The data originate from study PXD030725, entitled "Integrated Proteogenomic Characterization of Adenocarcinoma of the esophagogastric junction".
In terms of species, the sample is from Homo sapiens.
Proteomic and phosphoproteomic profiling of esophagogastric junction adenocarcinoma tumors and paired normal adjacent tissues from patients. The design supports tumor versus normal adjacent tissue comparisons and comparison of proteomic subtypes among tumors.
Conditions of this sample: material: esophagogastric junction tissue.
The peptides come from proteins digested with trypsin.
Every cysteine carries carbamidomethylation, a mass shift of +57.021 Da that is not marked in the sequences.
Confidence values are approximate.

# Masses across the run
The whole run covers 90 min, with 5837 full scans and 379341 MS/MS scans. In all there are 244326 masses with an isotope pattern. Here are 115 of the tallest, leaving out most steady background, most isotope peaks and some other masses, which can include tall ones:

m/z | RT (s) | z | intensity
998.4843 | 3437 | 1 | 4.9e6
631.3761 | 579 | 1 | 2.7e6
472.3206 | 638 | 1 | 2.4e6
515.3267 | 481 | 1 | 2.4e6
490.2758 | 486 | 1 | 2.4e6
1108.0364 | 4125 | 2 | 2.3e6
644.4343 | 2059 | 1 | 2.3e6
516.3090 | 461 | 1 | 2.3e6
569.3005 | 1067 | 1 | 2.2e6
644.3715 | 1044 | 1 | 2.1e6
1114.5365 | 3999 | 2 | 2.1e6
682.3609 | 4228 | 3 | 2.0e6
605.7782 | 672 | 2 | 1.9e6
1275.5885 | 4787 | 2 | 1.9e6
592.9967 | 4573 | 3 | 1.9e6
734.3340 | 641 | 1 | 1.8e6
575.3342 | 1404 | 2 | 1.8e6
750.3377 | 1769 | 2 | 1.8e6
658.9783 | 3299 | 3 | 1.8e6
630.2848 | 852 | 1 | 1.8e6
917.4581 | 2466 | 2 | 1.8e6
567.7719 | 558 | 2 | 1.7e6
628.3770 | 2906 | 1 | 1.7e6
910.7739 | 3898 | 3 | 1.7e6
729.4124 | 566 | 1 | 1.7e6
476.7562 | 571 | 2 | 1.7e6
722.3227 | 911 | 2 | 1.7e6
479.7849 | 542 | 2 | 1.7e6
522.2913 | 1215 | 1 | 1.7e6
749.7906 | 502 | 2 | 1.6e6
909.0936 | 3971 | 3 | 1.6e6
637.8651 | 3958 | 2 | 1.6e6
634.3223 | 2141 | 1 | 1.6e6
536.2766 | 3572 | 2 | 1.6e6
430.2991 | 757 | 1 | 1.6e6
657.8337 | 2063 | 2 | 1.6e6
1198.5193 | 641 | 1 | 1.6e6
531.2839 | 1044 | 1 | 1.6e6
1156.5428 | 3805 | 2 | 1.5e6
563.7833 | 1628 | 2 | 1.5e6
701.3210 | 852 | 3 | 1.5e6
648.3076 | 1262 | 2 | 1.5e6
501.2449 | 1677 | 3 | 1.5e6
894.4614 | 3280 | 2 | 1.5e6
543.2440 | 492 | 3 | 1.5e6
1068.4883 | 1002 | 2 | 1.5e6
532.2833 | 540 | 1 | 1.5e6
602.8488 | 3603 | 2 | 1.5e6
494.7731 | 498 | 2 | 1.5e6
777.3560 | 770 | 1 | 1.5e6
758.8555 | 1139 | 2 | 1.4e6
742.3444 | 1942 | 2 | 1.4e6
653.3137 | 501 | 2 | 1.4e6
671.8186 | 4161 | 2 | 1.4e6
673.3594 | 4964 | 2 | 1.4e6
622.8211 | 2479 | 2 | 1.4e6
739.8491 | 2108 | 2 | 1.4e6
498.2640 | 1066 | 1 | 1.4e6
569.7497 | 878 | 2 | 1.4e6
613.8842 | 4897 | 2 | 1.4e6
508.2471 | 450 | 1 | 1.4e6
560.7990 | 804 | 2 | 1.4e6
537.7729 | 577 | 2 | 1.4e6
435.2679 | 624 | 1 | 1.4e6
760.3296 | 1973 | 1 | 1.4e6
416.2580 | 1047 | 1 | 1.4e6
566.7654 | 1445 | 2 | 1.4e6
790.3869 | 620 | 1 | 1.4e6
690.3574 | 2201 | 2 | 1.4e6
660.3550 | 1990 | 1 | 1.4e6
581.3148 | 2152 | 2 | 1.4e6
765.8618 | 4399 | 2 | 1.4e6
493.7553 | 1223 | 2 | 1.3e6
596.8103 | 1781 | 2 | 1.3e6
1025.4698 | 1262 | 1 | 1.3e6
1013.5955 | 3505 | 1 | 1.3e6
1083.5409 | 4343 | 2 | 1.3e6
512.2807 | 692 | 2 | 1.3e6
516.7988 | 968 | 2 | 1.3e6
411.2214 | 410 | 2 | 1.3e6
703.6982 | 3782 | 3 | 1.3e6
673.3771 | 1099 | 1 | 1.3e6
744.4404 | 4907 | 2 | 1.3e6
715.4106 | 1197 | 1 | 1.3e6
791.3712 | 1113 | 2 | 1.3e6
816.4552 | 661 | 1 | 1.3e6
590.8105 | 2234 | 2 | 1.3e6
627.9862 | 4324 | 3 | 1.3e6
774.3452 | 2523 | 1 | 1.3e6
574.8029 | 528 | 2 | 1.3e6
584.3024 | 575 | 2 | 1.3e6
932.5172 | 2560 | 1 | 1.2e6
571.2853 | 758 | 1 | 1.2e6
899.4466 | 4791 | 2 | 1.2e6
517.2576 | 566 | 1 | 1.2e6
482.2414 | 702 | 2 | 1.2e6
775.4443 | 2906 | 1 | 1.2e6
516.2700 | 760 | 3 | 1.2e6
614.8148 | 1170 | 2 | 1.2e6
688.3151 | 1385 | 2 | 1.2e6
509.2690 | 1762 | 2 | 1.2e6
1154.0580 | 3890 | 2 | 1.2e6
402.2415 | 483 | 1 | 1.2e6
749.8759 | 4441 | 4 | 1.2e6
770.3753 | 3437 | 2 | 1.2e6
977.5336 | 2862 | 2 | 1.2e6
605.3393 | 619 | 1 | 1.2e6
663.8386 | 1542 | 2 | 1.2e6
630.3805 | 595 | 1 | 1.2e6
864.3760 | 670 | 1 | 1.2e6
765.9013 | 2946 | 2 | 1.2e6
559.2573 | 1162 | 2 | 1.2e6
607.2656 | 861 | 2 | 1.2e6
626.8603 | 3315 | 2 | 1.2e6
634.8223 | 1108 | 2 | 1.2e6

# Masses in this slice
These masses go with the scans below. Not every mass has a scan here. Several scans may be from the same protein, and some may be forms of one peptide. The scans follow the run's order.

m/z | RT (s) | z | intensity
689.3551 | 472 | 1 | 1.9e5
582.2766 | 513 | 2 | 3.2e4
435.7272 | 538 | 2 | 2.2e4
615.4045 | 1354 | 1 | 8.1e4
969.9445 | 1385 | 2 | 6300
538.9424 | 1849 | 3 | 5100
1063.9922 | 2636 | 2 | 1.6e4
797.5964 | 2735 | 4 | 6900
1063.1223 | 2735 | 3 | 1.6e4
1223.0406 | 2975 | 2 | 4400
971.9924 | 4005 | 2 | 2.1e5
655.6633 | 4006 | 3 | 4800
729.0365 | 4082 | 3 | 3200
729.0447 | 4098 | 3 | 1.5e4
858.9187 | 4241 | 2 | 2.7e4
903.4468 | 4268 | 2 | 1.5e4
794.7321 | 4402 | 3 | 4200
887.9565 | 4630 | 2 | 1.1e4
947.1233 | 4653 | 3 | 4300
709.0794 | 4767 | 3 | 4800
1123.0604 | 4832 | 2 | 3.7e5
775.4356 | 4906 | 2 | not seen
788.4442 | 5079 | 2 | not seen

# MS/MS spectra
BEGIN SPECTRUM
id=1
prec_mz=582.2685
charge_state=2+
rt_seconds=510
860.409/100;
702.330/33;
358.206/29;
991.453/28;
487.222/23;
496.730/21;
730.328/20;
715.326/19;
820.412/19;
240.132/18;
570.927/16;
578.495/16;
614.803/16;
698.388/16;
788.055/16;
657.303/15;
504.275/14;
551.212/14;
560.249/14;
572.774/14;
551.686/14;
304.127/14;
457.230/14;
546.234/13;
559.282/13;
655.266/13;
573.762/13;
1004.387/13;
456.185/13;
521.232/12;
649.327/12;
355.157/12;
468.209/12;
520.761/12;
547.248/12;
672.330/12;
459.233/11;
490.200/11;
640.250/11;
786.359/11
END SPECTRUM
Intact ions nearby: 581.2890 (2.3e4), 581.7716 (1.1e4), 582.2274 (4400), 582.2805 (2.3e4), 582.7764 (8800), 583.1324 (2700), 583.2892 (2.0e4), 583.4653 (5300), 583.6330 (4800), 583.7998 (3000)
Call: ATMGTENTPGGK
Estimated probability: 90%
From: Solute carrier organic anion transporter family member 2B1 (SLCO2B1, O94956)
Peak annotations:
| m/z | ion |
|---|---|
| 304.13 | b3 |
| 358.21 | y4 |
| 487.22 | y10-H2O^2 |
| 573.76 | precursor-NH3^2 |
| 702.33 | y7 |
| 786.36 | y8-NH3 |
| 860.41 | y9 |
| 991.45 | y10 |

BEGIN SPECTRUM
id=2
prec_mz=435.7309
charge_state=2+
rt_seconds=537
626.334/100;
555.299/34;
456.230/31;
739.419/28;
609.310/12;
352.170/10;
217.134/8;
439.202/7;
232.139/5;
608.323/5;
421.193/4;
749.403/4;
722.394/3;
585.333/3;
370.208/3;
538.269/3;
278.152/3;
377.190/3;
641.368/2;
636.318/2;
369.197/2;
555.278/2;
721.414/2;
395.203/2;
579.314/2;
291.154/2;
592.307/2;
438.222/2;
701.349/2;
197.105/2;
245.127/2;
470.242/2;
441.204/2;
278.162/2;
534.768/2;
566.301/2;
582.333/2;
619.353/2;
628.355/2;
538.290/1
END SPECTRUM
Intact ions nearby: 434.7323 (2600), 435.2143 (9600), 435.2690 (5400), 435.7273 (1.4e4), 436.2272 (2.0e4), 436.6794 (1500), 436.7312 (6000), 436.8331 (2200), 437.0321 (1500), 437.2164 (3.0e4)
Call: MLAVSHGR
Estimated probability: 99%
From: KN motif and ankyrin repeat domain-containing protein 2 (KANK2, Q63ZY3) (or a close relative)
Peak annotations:
| m/z | ion |
|---|---|
| 217.13 | a2 |
| 232.14 | y2 |
| 245.13 | b2 |
| 278.15 | y5^2 |
| 352.17 | y3-NH3 |
| 369.20 | y3 |
| 370.21 | y7^2 |
| 395.20 | internal AVSH |
| 438.22 | y4-H2O |
| 439.20 | y4-NH3 |
| 456.23 | y4 |
| 538.27 | y5-NH3 |
| 555.30 | y5 |
| 608.32 | y6-H2O |
| 609.31 | y6-NH3 |
| 626.33 | y6 |
| 721.41 | y7-H2O |
| 722.39 | y7-NH3 |
| 739.42 | y7 |

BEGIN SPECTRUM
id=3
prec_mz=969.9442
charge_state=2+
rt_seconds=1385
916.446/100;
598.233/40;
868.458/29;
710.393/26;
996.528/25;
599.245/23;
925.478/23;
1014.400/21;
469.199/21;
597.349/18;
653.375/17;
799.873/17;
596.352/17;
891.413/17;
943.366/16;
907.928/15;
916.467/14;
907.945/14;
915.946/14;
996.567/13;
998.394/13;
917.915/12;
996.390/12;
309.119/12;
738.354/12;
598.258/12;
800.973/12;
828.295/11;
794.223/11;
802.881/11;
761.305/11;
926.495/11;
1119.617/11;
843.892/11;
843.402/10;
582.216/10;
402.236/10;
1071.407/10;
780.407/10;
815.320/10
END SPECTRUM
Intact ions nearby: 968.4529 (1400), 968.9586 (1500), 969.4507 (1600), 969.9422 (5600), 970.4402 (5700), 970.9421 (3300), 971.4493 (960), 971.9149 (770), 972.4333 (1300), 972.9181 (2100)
Call: [Gln->pyro-Glu]-QAASQESEEAGGTGGPPAGVR
Estimated probability: 99%
From: KN motif and ankyrin repeat domain-containing protein 2 (KANK2, Q63ZY3)
Peak annotations:
| m/z | ion |
|---|---|
| 469.20 | b5 |
| 596.35 | y6 |
| 598.26 | b6 |
| 653.38 | y7 |
| 710.39 | y8 |
| 799.87 | y17^2 |
| 843.40 | y18^2 |
| 868.46 | y10 |
| 925.48 | y11 |
| 943.37 | b9 |
| 996.39 | b10-H2O |
| 996.53 | y12 |
| 1014.40 | b10 |
| 1071.41 | b11 |

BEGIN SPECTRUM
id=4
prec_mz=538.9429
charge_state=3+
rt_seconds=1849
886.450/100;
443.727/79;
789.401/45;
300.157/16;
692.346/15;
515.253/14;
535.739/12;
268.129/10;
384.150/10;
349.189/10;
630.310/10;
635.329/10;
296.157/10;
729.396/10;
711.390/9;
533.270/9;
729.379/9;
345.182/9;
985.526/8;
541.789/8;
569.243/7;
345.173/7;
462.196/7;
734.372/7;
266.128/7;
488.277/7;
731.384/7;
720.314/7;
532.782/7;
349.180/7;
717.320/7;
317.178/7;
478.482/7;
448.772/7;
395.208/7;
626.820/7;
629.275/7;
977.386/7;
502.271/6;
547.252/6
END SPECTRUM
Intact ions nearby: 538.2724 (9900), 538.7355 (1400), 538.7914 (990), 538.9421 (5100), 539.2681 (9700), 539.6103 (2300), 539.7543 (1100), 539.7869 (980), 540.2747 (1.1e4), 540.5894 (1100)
Call: SSGLSTPVPPSAGHLAH
Estimated probability: 90%
From: KN motif and ankyrin repeat domain-containing protein 2 (KANK2, Q63ZY3)
Peak annotations:
| m/z | ion |
|---|---|
| 345.17 | b4 |
| 395.21 | y8^2 |
| 443.73 | y9^2 |
| 515.25 | b6-H2O |
| 532.78 | y11-H2O^2 |
| 533.27 | precursor-NH3^3 |
| 541.79 | y11^2 |
| 626.82 | y13-H2O^2 |
| 630.31 | b7 |
| 692.35 | y7 |
| 729.38 | b8 |
| 789.40 | y8 |
| 886.45 | y9 |
| 985.53 | y10 |

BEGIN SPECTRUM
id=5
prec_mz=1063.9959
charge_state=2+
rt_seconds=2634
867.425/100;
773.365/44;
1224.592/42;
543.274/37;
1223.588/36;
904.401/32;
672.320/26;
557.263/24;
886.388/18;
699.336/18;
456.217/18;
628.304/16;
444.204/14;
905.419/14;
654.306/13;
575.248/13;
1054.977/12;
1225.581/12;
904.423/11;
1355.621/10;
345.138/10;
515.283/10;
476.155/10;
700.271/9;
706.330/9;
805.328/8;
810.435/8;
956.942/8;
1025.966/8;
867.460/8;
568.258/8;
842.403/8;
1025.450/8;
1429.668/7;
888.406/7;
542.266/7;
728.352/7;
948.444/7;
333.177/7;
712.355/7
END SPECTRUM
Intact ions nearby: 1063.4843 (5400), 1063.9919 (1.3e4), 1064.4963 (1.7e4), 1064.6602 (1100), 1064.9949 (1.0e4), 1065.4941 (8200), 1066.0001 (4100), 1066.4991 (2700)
Call: SQEVVETMCPVPAAATSNVH
Estimated probability: 99%
From: KN motif and ankyrin repeat domain-containing protein 2 (KANK2, Q63ZY3)
Peak annotations:
| m/z | ion |
|---|---|
| 345.14 | b3 |
| 444.20 | b4 |
| 456.22 | y4 |
| 515.28 | a5 |
| 543.27 | b5 |
| 557.26 | y5 |
| 628.30 | y6 |
| 654.31 | b6-H2O |
| 672.32 | b6 |
| 699.34 | y7 |
| 773.37 | b7 |
| 842.40 | y16^2 |
| 867.43 | y9 |
| 886.39 | b8-H2O |
| 904.40 | b8 |
| 1054.98 | precursor-H2O^2 |
| 1223.59 | y12 |
| 1224.59 | y12+i |

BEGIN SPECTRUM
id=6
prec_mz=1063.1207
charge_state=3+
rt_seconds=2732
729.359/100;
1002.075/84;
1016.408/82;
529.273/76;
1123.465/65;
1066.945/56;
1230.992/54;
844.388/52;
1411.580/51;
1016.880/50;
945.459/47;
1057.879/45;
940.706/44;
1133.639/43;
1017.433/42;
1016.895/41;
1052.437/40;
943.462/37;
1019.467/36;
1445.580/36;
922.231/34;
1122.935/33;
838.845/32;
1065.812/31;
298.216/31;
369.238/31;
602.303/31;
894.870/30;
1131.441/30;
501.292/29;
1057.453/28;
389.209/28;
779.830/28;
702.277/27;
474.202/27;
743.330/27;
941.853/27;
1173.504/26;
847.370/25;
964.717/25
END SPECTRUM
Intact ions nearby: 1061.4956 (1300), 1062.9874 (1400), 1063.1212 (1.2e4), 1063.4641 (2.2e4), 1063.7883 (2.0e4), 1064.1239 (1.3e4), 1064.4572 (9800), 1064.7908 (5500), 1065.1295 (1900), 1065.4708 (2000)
Call: ALLACEADVNVQDDDGSTALMCACEHGHK
Estimated probability: 90%
From: KN motif and ankyrin repeat domain-containing protein 2 (KANK2, Q63ZY3)
Peak annotations:
| m/z | ion |
|---|---|
| 298.22 | b3 |
| 474.20 | internal LACE |
| 529.27 | b5 |
| 729.36 | b7 |
| 779.83 | y14^2 |
| 844.39 | b8 |
| 894.87 | y16^2 |
| 943.46 | b9 |
| 1016.41 | y18^2 |
| 1057.45 | precursor-NH3^3 |
| 1122.94 | y20^2 |
| 1445.58 | y26^2 |

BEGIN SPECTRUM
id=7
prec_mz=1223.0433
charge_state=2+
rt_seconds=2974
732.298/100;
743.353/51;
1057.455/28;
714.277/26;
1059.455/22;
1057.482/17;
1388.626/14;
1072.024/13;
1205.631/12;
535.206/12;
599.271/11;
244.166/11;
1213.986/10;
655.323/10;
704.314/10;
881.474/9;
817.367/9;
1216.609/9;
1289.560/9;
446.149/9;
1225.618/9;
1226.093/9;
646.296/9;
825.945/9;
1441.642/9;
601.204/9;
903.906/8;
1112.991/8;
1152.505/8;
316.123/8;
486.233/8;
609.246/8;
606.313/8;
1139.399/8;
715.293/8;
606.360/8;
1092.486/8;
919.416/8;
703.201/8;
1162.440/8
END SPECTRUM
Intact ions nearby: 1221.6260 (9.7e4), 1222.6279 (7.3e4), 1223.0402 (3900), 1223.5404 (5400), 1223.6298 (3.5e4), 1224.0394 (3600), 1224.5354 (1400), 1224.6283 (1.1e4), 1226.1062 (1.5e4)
Call: SCDGAAGLPEVPAESSSSPPGSEVAS
Estimated probability: 60%
From: KN motif and ankyrin repeat domain-containing protein 2 (KANK2, Q63ZY3), if the peptide is right
Peak annotations:
| m/z | ion |
|---|---|
| 601.20 | b7-H2O |
| 646.30 | y7 |
| 714.28 | b8-H2O |
| 732.30 | b8 |
| 743.35 | y8 |
| 1057.46 | b11 |
| 1388.63 | y15 |
| 1441.64 | b15 |

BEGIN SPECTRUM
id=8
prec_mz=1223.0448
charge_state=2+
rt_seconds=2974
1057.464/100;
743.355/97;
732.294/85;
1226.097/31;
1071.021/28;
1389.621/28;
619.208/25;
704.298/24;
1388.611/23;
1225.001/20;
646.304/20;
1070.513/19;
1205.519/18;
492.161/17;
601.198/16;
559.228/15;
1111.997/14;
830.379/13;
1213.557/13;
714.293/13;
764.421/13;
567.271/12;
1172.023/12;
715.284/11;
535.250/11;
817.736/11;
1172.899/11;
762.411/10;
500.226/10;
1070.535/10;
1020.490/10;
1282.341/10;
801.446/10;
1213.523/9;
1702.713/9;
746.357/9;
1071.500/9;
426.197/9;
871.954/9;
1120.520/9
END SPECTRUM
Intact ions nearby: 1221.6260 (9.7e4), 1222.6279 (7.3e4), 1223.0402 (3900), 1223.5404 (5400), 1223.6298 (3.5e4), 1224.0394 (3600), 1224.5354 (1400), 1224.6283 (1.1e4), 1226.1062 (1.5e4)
Call: SCDGAAGLPEVPAESSSSPPGSEVAS
Estimated probability: 60%
From: KN motif and ankyrin repeat domain-containing protein 2 (KANK2, Q63ZY3), if the peptide is right
Peak annotations:
| m/z | ion |
|---|---|
| 567.27 | internal PPGSEV |
| 601.20 | b7-H2O |
| 619.21 | b7 |
| 646.30 | y7 |
| 704.30 | a8 |
| 714.29 | b8-H2O |
| 732.29 | b8 |
| 743.36 | y8 |
| 830.38 | y9 |
| 1057.46 | b11 |
| 1388.61 | y15 |
| 1389.62 | y15+i |
| 1702.71 | b18 |

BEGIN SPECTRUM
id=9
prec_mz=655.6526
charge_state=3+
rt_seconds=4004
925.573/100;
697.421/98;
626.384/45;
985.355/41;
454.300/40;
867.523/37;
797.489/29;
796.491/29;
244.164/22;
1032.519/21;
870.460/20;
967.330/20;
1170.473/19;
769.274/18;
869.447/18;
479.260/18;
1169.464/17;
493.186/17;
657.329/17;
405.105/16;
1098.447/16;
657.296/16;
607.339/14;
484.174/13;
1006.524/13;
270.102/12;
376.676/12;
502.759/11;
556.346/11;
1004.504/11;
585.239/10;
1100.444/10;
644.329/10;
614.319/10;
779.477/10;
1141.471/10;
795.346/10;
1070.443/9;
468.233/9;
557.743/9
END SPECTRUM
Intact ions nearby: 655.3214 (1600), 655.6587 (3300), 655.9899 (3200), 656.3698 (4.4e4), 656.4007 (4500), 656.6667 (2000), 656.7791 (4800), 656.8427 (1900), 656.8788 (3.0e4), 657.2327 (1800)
Call: GTDECAIESIAVAATPIPK plus a sodium ion in place of a proton (+21.982 Da), site not determined
Estimated probability: 40%
From: Dipeptidyl peptidase 1 (CTSC, P53634), if the peptide is right
Peak annotations:
| m/z | ion |
|---|---|
| 244.16 | y2 |
| 405.11 | internal DEC |
| 454.30 | y4 |
| 626.38 | y6 |
| 697.42 | y7 |
| 779.48 | y8-NH3 |
| 796.49 | y8 |
| 797.49 | y8+i |
| 867.52 | y9 |
| 967.33 | b9-H2O |
| 985.36 | b9 |
| 1070.44 | a10 |
| 1098.45 | b10 |
| 1141.47 | a11 |
| 1169.46 | b11 |
| 1170.47 | b11+i |

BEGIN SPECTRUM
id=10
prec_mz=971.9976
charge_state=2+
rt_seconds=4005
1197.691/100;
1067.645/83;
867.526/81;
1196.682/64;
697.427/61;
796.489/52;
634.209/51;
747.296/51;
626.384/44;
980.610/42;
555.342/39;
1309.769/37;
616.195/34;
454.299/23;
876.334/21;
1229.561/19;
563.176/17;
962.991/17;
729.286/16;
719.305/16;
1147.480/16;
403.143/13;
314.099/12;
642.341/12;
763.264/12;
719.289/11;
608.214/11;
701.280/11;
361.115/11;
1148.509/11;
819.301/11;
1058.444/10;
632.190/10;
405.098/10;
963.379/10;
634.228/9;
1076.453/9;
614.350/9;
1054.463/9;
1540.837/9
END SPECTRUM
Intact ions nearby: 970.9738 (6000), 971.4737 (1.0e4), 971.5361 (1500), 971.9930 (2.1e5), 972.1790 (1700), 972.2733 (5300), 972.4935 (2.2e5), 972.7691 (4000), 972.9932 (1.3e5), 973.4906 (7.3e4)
Call: GTDECAIESIAVAATPIPK
Estimated probability: 99%
From: Dipeptidyl peptidase 1 (CTSC, P53634)
Peak annotations:
| m/z | ion |
|---|---|
| 361.12 | internal ECA |
| 403.14 | b4 |
| 454.30 | y4 |
| 555.34 | y5 |
| 563.18 | b5 |
| 616.20 | b6-H2O |
| 626.38 | y6 |
| 634.21 | b6 |
| 697.43 | y7 |
| 729.29 | b7-H2O |
| 747.30 | b7 |
| 796.49 | y8 |
| 867.53 | y9 |
| 876.33 | b8 |
| 962.99 | precursor-H2O^2 |
| 963.38 | b9 |
| 980.61 | y10 |
| 1058.44 | b10-H2O |
| 1067.65 | y11 |
| 1076.45 | b10 |
| 1147.48 | b11 |
| 1196.68 | y12 |
| 1309.77 | y13 |
| 1540.84 | y15 |

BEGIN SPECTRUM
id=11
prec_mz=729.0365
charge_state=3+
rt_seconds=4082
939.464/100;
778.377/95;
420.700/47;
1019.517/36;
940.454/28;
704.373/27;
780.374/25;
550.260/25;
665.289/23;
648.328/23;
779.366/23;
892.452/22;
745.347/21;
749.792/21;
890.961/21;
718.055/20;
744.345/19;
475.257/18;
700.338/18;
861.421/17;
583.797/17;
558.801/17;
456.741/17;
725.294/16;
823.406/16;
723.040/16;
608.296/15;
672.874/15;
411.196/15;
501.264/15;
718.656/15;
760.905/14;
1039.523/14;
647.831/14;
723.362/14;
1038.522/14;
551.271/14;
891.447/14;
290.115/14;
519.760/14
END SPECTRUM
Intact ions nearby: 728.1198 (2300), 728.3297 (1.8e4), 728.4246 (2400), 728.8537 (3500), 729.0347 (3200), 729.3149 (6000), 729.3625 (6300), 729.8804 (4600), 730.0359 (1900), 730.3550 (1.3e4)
Call: SVSHANFPVVQQLLDSGVCK
Estimated probability: 90%
From: KN motif and ankyrin repeat domain-containing protein 2 (KANK2, Q63ZY3)
Peak annotations:
| m/z | ion |
|---|---|
| 290.12 | y2-NH3 |
| 411.20 | b4 |
| 420.70 | b8^2 |
| 501.26 | y9-H2O^2 |
| 519.76 | b10^2 |
| 550.26 | y5 |
| 583.80 | b11^2 |
| 647.83 | b12^2 |
| 665.29 | y6 |
| 704.37 | b13^2 |
| 723.04 | precursor-H2O^3 |
| 723.36 | precursor-NH3^3 |
| 760.91 | b14^2 |
| 778.38 | y7 |
| 891.45 | y8 |
| 939.46 | b9 |
| 1019.52 | y9 |
| 1038.52 | b10 |
| 1039.52 | b10+i |

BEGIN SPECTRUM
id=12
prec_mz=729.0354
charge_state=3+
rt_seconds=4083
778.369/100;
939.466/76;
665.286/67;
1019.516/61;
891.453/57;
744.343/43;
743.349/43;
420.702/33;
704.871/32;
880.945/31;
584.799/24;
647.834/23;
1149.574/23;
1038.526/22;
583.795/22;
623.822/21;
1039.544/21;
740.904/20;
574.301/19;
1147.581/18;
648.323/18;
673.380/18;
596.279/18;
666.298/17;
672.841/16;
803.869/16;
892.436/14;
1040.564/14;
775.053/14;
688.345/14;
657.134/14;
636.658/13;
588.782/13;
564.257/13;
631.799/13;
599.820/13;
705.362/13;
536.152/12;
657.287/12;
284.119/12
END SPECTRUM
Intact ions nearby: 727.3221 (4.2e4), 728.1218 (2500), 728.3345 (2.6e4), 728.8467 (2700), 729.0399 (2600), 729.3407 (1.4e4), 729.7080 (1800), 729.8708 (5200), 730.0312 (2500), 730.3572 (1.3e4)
The same precursor as scan 11 and at about the same time. Shared peaks include that scan's b9, b10, b11^2, b12^2, y6, y7, y8 and y9.
Call: SVSHANFPVVQQLLDSGVCK
Estimated probability: 90%
From: KN motif and ankyrin repeat domain-containing protein 2 (KANK2, Q63ZY3)
Peak annotations:
| m/z | ion |
|---|---|
| 420.70 | b8^2 |
| 574.30 | y10^2 |
| 583.80 | b11^2 |
| 596.28 | b6 |
| 623.82 | y11^2 |
| 647.83 | b12^2 |
| 665.29 | y6 |
| 743.35 | b7 |
| 778.37 | y7 |
| 891.45 | y8 |
| 939.47 | b9 |
| 1019.52 | y9 |
| 1038.53 | b10 |
| 1147.58 | y10 |
| 1149.57 | b11-NH3 |

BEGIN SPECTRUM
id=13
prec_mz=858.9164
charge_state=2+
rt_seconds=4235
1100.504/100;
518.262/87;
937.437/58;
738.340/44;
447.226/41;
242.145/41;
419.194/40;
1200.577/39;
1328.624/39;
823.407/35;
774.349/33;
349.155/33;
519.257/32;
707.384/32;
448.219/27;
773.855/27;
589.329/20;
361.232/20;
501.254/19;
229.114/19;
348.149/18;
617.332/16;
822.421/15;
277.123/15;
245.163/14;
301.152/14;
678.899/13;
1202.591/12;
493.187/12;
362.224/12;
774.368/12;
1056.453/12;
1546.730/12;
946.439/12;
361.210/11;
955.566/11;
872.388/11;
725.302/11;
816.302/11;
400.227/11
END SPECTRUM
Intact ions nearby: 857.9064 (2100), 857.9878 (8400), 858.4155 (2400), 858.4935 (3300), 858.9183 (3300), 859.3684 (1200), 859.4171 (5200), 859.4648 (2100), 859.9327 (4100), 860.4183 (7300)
Call: AVAFEVYDDFLHYK
Estimated probability: 99%
From: Dipeptidyl peptidase 1 (CTSC, P53634)
Peak annotations:
| m/z | ion |
|---|---|
| 447.23 | internal VAFE |
| 518.26 | b5 |
| 617.33 | b6 |
| 707.38 | y5 |
| 738.34 | y11^2 |
| 773.86 | y12^2 |
| 822.42 | y6 |
| 823.41 | y13^2 |
| 937.44 | y7 |
| 1100.50 | y8 |
| 1328.62 | y10 |
| 1546.73 | y12 |

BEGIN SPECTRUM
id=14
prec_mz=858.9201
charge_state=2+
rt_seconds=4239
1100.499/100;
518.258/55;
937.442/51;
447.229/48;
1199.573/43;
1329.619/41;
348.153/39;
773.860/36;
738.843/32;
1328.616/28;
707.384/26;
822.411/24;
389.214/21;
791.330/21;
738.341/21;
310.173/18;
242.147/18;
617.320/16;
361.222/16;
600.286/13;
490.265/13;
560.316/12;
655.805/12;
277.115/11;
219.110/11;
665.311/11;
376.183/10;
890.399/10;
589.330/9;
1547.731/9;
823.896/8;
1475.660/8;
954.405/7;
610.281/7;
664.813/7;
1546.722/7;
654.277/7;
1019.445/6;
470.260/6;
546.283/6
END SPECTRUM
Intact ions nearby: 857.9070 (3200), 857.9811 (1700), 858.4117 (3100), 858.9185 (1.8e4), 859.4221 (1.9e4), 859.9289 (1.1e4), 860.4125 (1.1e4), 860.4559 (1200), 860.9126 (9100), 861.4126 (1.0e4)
The same precursor as scan 13 and at about the same time. Shared peaks include that scan's y5, y6, y7, y8, y10, y11^2, y12 and y12^2.
Call: AVAFEVYDDFLHYK
Estimated probability: 99%
From: Dipeptidyl peptidase 1 (CTSC, P53634)
Peak annotations:
| m/z | ion |
|---|---|
| 219.11 | internal AF |
| 242.15 | b3 |
| 277.12 | internal FE |
| 310.17 | y2 |
| 348.15 | internal AFE |
| 361.22 | a4 |
| 376.18 | internal FEV |
| 389.21 | b4 |
| 447.23 | y3 |
| 490.27 | a5 |
| 518.26 | b5 |
| 560.32 | y4 |
| 589.33 | a6 |
| 600.29 | y9^2 |
| 617.32 | b6 |
| 655.81 | y10-H2O^2 |
| 664.81 | y10^2 |
| 665.31 | y10^2+i |
| 707.38 | y5 |
| 738.34 | y11^2 |
| 738.84 | y11^2+i |
| 773.86 | y12^2 |
| 822.41 | y6 |
| 937.44 | y7 |
| 1100.50 | y8 |
| 1199.57 | y9 |
| 1328.62 | y10 |
| 1329.62 | y10+i |
| 1475.66 | y11 |
| 1546.72 | y12 |
| 1547.73 | y12+i |

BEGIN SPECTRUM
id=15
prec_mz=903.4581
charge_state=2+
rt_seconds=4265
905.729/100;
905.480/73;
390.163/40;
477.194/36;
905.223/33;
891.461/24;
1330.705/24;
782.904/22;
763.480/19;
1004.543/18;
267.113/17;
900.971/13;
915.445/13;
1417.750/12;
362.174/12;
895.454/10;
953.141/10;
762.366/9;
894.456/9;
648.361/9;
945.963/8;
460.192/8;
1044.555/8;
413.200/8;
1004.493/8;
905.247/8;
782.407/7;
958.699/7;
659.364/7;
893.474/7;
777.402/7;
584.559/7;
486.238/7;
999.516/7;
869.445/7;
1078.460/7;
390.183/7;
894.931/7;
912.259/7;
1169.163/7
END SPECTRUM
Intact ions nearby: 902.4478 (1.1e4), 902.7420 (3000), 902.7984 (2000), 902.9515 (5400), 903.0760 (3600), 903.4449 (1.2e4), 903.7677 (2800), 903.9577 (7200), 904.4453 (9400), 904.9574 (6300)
Call: M[Oxidation]ELSPDLISACLALEK
Estimated probability: 90%
From: KN motif and ankyrin repeat domain-containing protein 2 (KANK2, Q63ZY3)
Peak annotations:
| m/z | ion |
|---|---|
| 362.17 | a3 |
| 390.16 | b3 |
| 413.20 | b4-CH4SO |
| 477.19 | b4 |
| 891.46 | y8 |
| 894.46 | precursor-H2O^2 |
| 894.93 | precursor-NH3^2 |
| 915.45 | b8 |
| 1004.54 | y9 |

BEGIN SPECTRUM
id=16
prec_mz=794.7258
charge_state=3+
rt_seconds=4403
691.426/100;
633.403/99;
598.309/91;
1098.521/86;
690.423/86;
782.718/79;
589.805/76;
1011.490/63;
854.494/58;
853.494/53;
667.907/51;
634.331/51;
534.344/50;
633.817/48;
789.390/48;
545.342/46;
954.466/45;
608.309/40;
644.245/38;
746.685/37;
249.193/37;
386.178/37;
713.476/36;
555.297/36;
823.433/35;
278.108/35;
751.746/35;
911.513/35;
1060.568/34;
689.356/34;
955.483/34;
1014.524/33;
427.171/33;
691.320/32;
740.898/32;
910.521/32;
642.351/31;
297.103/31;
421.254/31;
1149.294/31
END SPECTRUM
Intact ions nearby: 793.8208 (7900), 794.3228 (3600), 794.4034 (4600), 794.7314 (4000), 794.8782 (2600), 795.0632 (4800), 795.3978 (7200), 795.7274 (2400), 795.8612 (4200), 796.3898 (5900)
Call: HAVLLVGYGTDSASGMDYWIVK
Estimated probability: 99%
From: Dipeptidyl peptidase 1 (CTSC, P53634)
Peak annotations:
| m/z | ion |
|---|---|
| 421.25 | b4 |
| 534.34 | b5 |
| 545.34 | y4 |
| 598.31 | b12-H2O^2 |
| 633.40 | b6 |
| 633.82 | b13-H2O^2 |
| 690.42 | b7 |
| 823.43 | y6 |
| 853.49 | b8 |
| 854.49 | b8+i |
| 910.52 | b9 |
| 954.47 | y7 |
| 1011.49 | y8 |
| 1098.52 | y9 |

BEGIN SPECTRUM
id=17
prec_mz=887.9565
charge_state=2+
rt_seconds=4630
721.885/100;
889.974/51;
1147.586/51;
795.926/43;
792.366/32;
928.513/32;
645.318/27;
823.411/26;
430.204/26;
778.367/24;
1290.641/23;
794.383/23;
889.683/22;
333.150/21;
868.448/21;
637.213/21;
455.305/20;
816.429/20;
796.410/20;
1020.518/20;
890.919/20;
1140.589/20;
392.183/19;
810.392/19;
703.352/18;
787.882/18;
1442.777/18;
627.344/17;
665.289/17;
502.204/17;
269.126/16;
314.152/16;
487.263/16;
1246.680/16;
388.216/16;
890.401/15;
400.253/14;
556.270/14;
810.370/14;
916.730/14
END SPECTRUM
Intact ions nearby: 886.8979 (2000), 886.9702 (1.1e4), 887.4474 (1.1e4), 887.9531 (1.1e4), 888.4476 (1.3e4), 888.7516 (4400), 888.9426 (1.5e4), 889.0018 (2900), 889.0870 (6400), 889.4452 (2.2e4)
Compared with scan 12, the neutral mass is about 410.19 Da lighter. Recurring here: scan 12's y6, y7 and y10.
Call: ANFPVVQQLLDSGVCK
Estimated probability: 55%
From: KN motif and ankyrin repeat domain-containing protein 2 (KANK2, Q63ZY3), if the peptide is right
Peak annotations:
| m/z | ion |
|---|---|
| 333.15 | b3 |
| 430.20 | b4 |
| 665.29 | y6 |
| 721.89 | y13^2 |
| 778.37 | y7 |
| 1147.59 | y10 |
| 1442.78 | y13 |

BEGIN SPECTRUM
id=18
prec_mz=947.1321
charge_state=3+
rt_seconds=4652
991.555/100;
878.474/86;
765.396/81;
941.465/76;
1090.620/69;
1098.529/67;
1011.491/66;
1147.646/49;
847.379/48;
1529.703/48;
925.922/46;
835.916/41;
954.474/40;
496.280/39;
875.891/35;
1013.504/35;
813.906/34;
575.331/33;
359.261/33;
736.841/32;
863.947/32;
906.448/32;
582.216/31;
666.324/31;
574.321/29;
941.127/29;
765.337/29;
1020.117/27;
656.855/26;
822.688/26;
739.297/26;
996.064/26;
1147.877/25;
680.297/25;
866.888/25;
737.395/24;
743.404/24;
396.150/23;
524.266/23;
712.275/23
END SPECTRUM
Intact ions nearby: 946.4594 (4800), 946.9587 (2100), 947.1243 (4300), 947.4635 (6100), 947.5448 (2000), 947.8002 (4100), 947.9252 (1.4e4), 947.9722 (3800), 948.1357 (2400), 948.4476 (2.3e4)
Relative to scan 16, this peptide measures about 457.22 Da heavier. Shared peaks include that scan's y7, y8 and y9. Shifted by that mass: that scan's b4 to 878.47 (b8 here), b5 to 991.56 (b9 here), b6 to 1090.62 (b10 here), b7 to 1147.65 (b11 here).
Call: ELTNHAVLLVGYGTDSASGMDYWIVK
Estimated probability: 98%
From: Dipeptidyl peptidase 1 (CTSC, P53634)
Peak annotations:
| m/z | ion |
|---|---|
| 359.26 | y3 |
| 496.28 | b9^2 |
| 574.32 | b11^2 |
| 666.32 | b6 |
| 736.84 | y13^2 |
| 737.40 | a7 |
| 765.34 | y14^2 |
| 765.40 | b7 |
| 835.92 | b16^2 |
| 866.89 | y16-NH3^2 |
| 878.47 | b8 |
| 906.45 | b18-NH3^2 |
| 941.13 | precursor-H2O^3 |
| 941.47 | precursor-NH3^3 |
| 954.47 | y7 |
| 991.56 | b9 |
| 1011.49 | y8 |
| 1090.62 | b10 |
| 1098.53 | y9 |
| 1147.65 | b11 |
| 1529.70 | y14 |

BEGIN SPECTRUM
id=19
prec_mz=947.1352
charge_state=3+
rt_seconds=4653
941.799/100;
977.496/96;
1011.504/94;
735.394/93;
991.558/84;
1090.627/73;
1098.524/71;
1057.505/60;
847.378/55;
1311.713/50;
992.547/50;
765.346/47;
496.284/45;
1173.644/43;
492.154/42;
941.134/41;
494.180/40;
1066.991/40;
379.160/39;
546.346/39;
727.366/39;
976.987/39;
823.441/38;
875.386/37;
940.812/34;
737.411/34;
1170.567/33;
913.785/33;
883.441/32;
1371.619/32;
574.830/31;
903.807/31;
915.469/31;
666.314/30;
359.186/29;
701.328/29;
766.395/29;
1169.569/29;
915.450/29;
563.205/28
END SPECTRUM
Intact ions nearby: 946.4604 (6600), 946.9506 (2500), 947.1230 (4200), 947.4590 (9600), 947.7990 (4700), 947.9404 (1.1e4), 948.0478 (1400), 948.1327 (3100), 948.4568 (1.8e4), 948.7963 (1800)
The same precursor as scan 18 and at about the same time. Recurring here: scan 18's b6, b9, b9^2, b10, y8, y9 and y14^2.
Call: ELTNHAVLLVGYGTDSASGMDYWIVK
Estimated probability: 90%
From: Dipeptidyl peptidase 1 (CTSC, P53634)
Peak annotations:
| m/z | ion |
|---|---|
| 379.16 | internal GYGT |
| 496.28 | b9^2 |
| 666.31 | b6 |
| 765.35 | y14^2 |
| 823.44 | y6 |
| 875.39 | y16^2 |
| 941.13 | precursor-H2O^3 |
| 991.56 | b9 |
| 1011.50 | y8 |
| 1057.51 | b21-H2O^2 |
| 1090.63 | b10 |
| 1098.52 | y9 |
| 1169.57 | y10 |
| 1170.57 | y10+i |
| 1371.62 | y12 |

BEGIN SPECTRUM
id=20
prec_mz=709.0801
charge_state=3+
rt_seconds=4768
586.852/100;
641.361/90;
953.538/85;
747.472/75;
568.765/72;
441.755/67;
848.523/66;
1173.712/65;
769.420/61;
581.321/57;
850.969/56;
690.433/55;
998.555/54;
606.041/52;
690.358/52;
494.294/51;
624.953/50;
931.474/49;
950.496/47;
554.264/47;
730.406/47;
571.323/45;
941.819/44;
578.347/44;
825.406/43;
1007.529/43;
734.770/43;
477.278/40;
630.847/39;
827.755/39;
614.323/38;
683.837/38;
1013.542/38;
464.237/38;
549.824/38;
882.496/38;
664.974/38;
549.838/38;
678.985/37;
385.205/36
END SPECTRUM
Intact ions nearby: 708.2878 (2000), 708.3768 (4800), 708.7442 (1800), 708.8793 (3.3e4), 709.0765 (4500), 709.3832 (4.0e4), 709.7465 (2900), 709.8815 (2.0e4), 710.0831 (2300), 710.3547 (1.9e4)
Call: KQDGLVQIAPNLTVIQFIK
Estimated probability: 90%
From: Solute carrier organic anion transporter family member 2B1 (SLCO2B1, O94956)
Peak annotations:
| m/z | ion |
|---|---|
| 385.21 | internal DGLV |
| 441.76 | b8^2 |
| 477.28 | b9^2 |
| 578.35 | y10-NH3^2 |
| 586.85 | y10^2 |
| 630.85 | b12-NH3^2 |
| 641.36 | b6 |
| 730.41 | b14-H2O^2 |
| 747.47 | y6 |
| 769.42 | b7 |
| 848.52 | y7 |
| 882.50 | b8 |
| 953.54 | b9 |

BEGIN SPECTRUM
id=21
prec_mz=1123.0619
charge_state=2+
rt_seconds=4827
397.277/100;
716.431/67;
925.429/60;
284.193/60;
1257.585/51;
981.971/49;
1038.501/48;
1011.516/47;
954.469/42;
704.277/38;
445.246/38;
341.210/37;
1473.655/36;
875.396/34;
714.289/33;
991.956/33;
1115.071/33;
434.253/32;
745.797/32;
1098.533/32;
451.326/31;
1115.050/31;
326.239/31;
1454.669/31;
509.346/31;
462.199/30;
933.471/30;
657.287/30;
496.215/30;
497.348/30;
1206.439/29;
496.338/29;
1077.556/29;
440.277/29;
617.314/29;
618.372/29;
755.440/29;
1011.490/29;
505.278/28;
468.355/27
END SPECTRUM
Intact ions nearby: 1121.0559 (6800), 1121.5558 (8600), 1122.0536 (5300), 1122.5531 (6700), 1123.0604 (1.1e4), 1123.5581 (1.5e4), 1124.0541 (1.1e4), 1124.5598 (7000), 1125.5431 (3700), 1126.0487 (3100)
Relative to scan 16, the neutral mass is about 137.05 Da lighter. Recurring here: that scan's y7, y8 and y9. Moved by the same mass: scan 16's b8 to 716.43 (b7 here).
Call: AVLLVGYGTDSASGMDYWIVK
Estimated probability: 85%
From: Dipeptidyl peptidase 1 (CTSC, P53634)
Peak annotations:
| m/z | ion |
|---|---|
| 284.19 | b3 |
| 326.24 | internal VLL |
| 397.28 | b4 |
| 496.34 | b5 |
| 716.43 | b7 |
| 755.44 | b8-H2O |
| 875.40 | y16^2 |
| 954.47 | y7 |
| 1011.49 | y8 |
| 1098.53 | y9 |
| 1454.67 | y13-H2O |

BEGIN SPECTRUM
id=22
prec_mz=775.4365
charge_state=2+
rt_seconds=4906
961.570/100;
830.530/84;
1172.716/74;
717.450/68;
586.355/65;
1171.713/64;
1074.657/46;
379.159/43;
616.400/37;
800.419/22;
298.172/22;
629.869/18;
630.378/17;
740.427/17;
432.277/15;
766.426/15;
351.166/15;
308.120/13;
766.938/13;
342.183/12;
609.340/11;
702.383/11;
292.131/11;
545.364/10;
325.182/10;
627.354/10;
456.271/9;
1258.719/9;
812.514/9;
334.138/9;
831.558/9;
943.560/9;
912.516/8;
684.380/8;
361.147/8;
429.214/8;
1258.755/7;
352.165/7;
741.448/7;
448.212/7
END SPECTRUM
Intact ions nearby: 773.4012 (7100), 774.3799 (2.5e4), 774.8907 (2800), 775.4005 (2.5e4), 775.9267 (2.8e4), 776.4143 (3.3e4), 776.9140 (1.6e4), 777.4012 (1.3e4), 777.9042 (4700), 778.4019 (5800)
Call: AGYSPIMLTALATLK
Estimated probability: 99%
From: KN motif and ankyrin repeat domain-containing protein 2 (KANK2, Q63ZY3)
Peak annotations:
| m/z | ion |
|---|---|
| 292.13 | b3 |
| 298.17 | internal SPI |
| 308.12 | internal GYS |
| 342.18 | internal PIM |
| 351.17 | a4 |
| 361.15 | b4-H2O |
| 379.16 | b4 |
| 429.21 | internal SPIM |
| 432.28 | y4 |
| 545.36 | y5 |
| 586.36 | y11^2 |
| 616.40 | y6 |
| 627.35 | internal PIMLTA |
| 629.87 | y12^2 |
| 717.45 | y7 |
| 766.43 | precursor-H2O^2 |
| 812.51 | y8-H2O |
| 830.53 | y8 |
| 943.56 | y9-H2O |
| 961.57 | y9 |
| 1074.66 | y10 |
| 1171.71 | y11 |
| 1172.72 | y11+i |
| 1258.76 | y12 |

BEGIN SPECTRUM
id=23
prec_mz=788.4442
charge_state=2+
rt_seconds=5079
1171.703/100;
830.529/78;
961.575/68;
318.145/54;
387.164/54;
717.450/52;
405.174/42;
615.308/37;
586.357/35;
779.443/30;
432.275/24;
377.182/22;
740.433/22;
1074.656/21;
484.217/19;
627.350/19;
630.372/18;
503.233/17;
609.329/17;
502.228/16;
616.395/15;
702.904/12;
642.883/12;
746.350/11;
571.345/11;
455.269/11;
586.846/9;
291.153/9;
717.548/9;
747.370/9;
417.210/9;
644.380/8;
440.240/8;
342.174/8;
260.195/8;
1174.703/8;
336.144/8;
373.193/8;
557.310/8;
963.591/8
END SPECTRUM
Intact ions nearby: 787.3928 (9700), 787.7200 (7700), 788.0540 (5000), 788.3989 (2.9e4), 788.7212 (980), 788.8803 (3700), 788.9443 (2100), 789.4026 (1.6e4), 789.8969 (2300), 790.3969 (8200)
Compared with scan 22, the neutral mass is about 26.02 Da heavier. The peaks in common include that scan's y4, y6, y7, y8, y9, y10, y11 and y11^2. Shifted by that mass: that scan's b3 to 318.15, b4 to 405.17.
Call: [Delta:H(2)C(2)]-AGYSPIMLTALATLK
Estimated probability: 90%
From: KN motif and ankyrin repeat domain-containing protein 2 (KANK2, Q63ZY3)
Peak annotations:
| m/z | ion |
|---|---|
| 260.20 | y2 |
| 318.15 | b3 |
| 377.18 | a4 |
| 387.16 | b4-H2O |
| 405.17 | b4 |
| 432.28 | y4 |
| 455.27 | internal PIML |
| 484.22 | b5-H2O |
| 502.23 | b5 |
| 586.36 | y11^2 |
| 615.31 | b6 |
| 616.40 | y6 |
| 627.35 | internal PIMLTA |
| 717.45 | y7 |
| 746.35 | b7 |
| 779.44 | precursor-H2O^2 |
| 830.53 | y8 |
| 961.58 | y9 |
| 1074.66 | y10 |
| 1171.70 | y11 |

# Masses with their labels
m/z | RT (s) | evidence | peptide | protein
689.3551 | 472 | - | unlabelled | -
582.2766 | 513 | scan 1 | ATMGTENTPGGK | SLCO2B1
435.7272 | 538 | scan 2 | MLAVSHGR | KANK2 (or a close relative)
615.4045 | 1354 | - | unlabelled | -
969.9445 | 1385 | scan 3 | [Gln->pyro-Glu]-QAASQESEEAGGTGGPPAGVR | KANK2
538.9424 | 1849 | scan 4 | SSGLSTPVPPSAGHLAH | KANK2
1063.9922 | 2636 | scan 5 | SQEVVETMCPVPAAATSNVH | KANK2
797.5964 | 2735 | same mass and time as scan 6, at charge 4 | ALLACEADVNVQDDDGSTALMCACEHGHK | KANK2
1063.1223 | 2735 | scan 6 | ALLACEADVNVQDDDGSTALMCACEHGHK | KANK2
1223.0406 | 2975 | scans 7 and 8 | SCDGAAGLPEVPAESSSSPPGSEVAS (uncertain) | KANK2, if the peptide is right
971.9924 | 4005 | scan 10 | GTDECAIESIAVAATPIPK | CTSC
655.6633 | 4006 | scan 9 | GTDECAIESIAVAATPIPK with a sodium ion in place of a proton (+21.982 Da); the site is not settled (only a guess) | CTSC, if the peptide is right
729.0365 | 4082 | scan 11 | SVSHANFPVVQQLLDSGVCK | KANK2
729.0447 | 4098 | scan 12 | SVSHANFPVVQQLLDSGVCK | KANK2
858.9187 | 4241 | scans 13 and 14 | AVAFEVYDDFLHYK | CTSC
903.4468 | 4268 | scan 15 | M[Oxidation]ELSPDLISACLALEK | KANK2
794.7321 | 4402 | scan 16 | HAVLLVGYGTDSASGMDYWIVK | CTSC
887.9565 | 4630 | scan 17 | ANFPVVQQLLDSGVCK (uncertain) | KANK2, if the peptide is right
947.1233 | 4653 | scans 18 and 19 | ELTNHAVLLVGYGTDSASGMDYWIVK | CTSC
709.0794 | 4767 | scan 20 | KQDGLVQIAPNLTVIQFIK | SLCO2B1
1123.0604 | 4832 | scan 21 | AVLLVGYGTDSASGMDYWIVK | CTSC
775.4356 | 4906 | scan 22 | AGYSPIMLTALATLK | KANK2
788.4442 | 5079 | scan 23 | [Delta:H(2)C(2)]-AGYSPIMLTALATLK | KANK2

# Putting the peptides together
- Scans 1 and 20: 2 peptides of Solute carrier organic anion transporter family member 2B1 (SLCO2B1, O94956). These scans cover residues 21-32 and 340-358 of its 709 residues.
- Scans 2, 3, 4, 5, 6, 11, 12, 15, 22 and 23: 8 peptides of KN motif and ankyrin repeat domain-containing protein 2 (KANK2, Q63ZY3). These scans cover residues 171-187, 381-400, 460-480, 588-603, 674-693, 700-714, 744-751 and 757-785 of its 851 residues. 1 of the peptides could also come from a close relative. Scans 7, 8 and 17 may belong here too.
- Scans 10, 13, 14, 16, 18, 19 and 21: 5 peptides of Dipeptidyl peptidase 1 (CTSC, P53634). These scans cover residues 371-384, 401-426 and 444-462 of its 463 residues. Scan 9 may belong here too.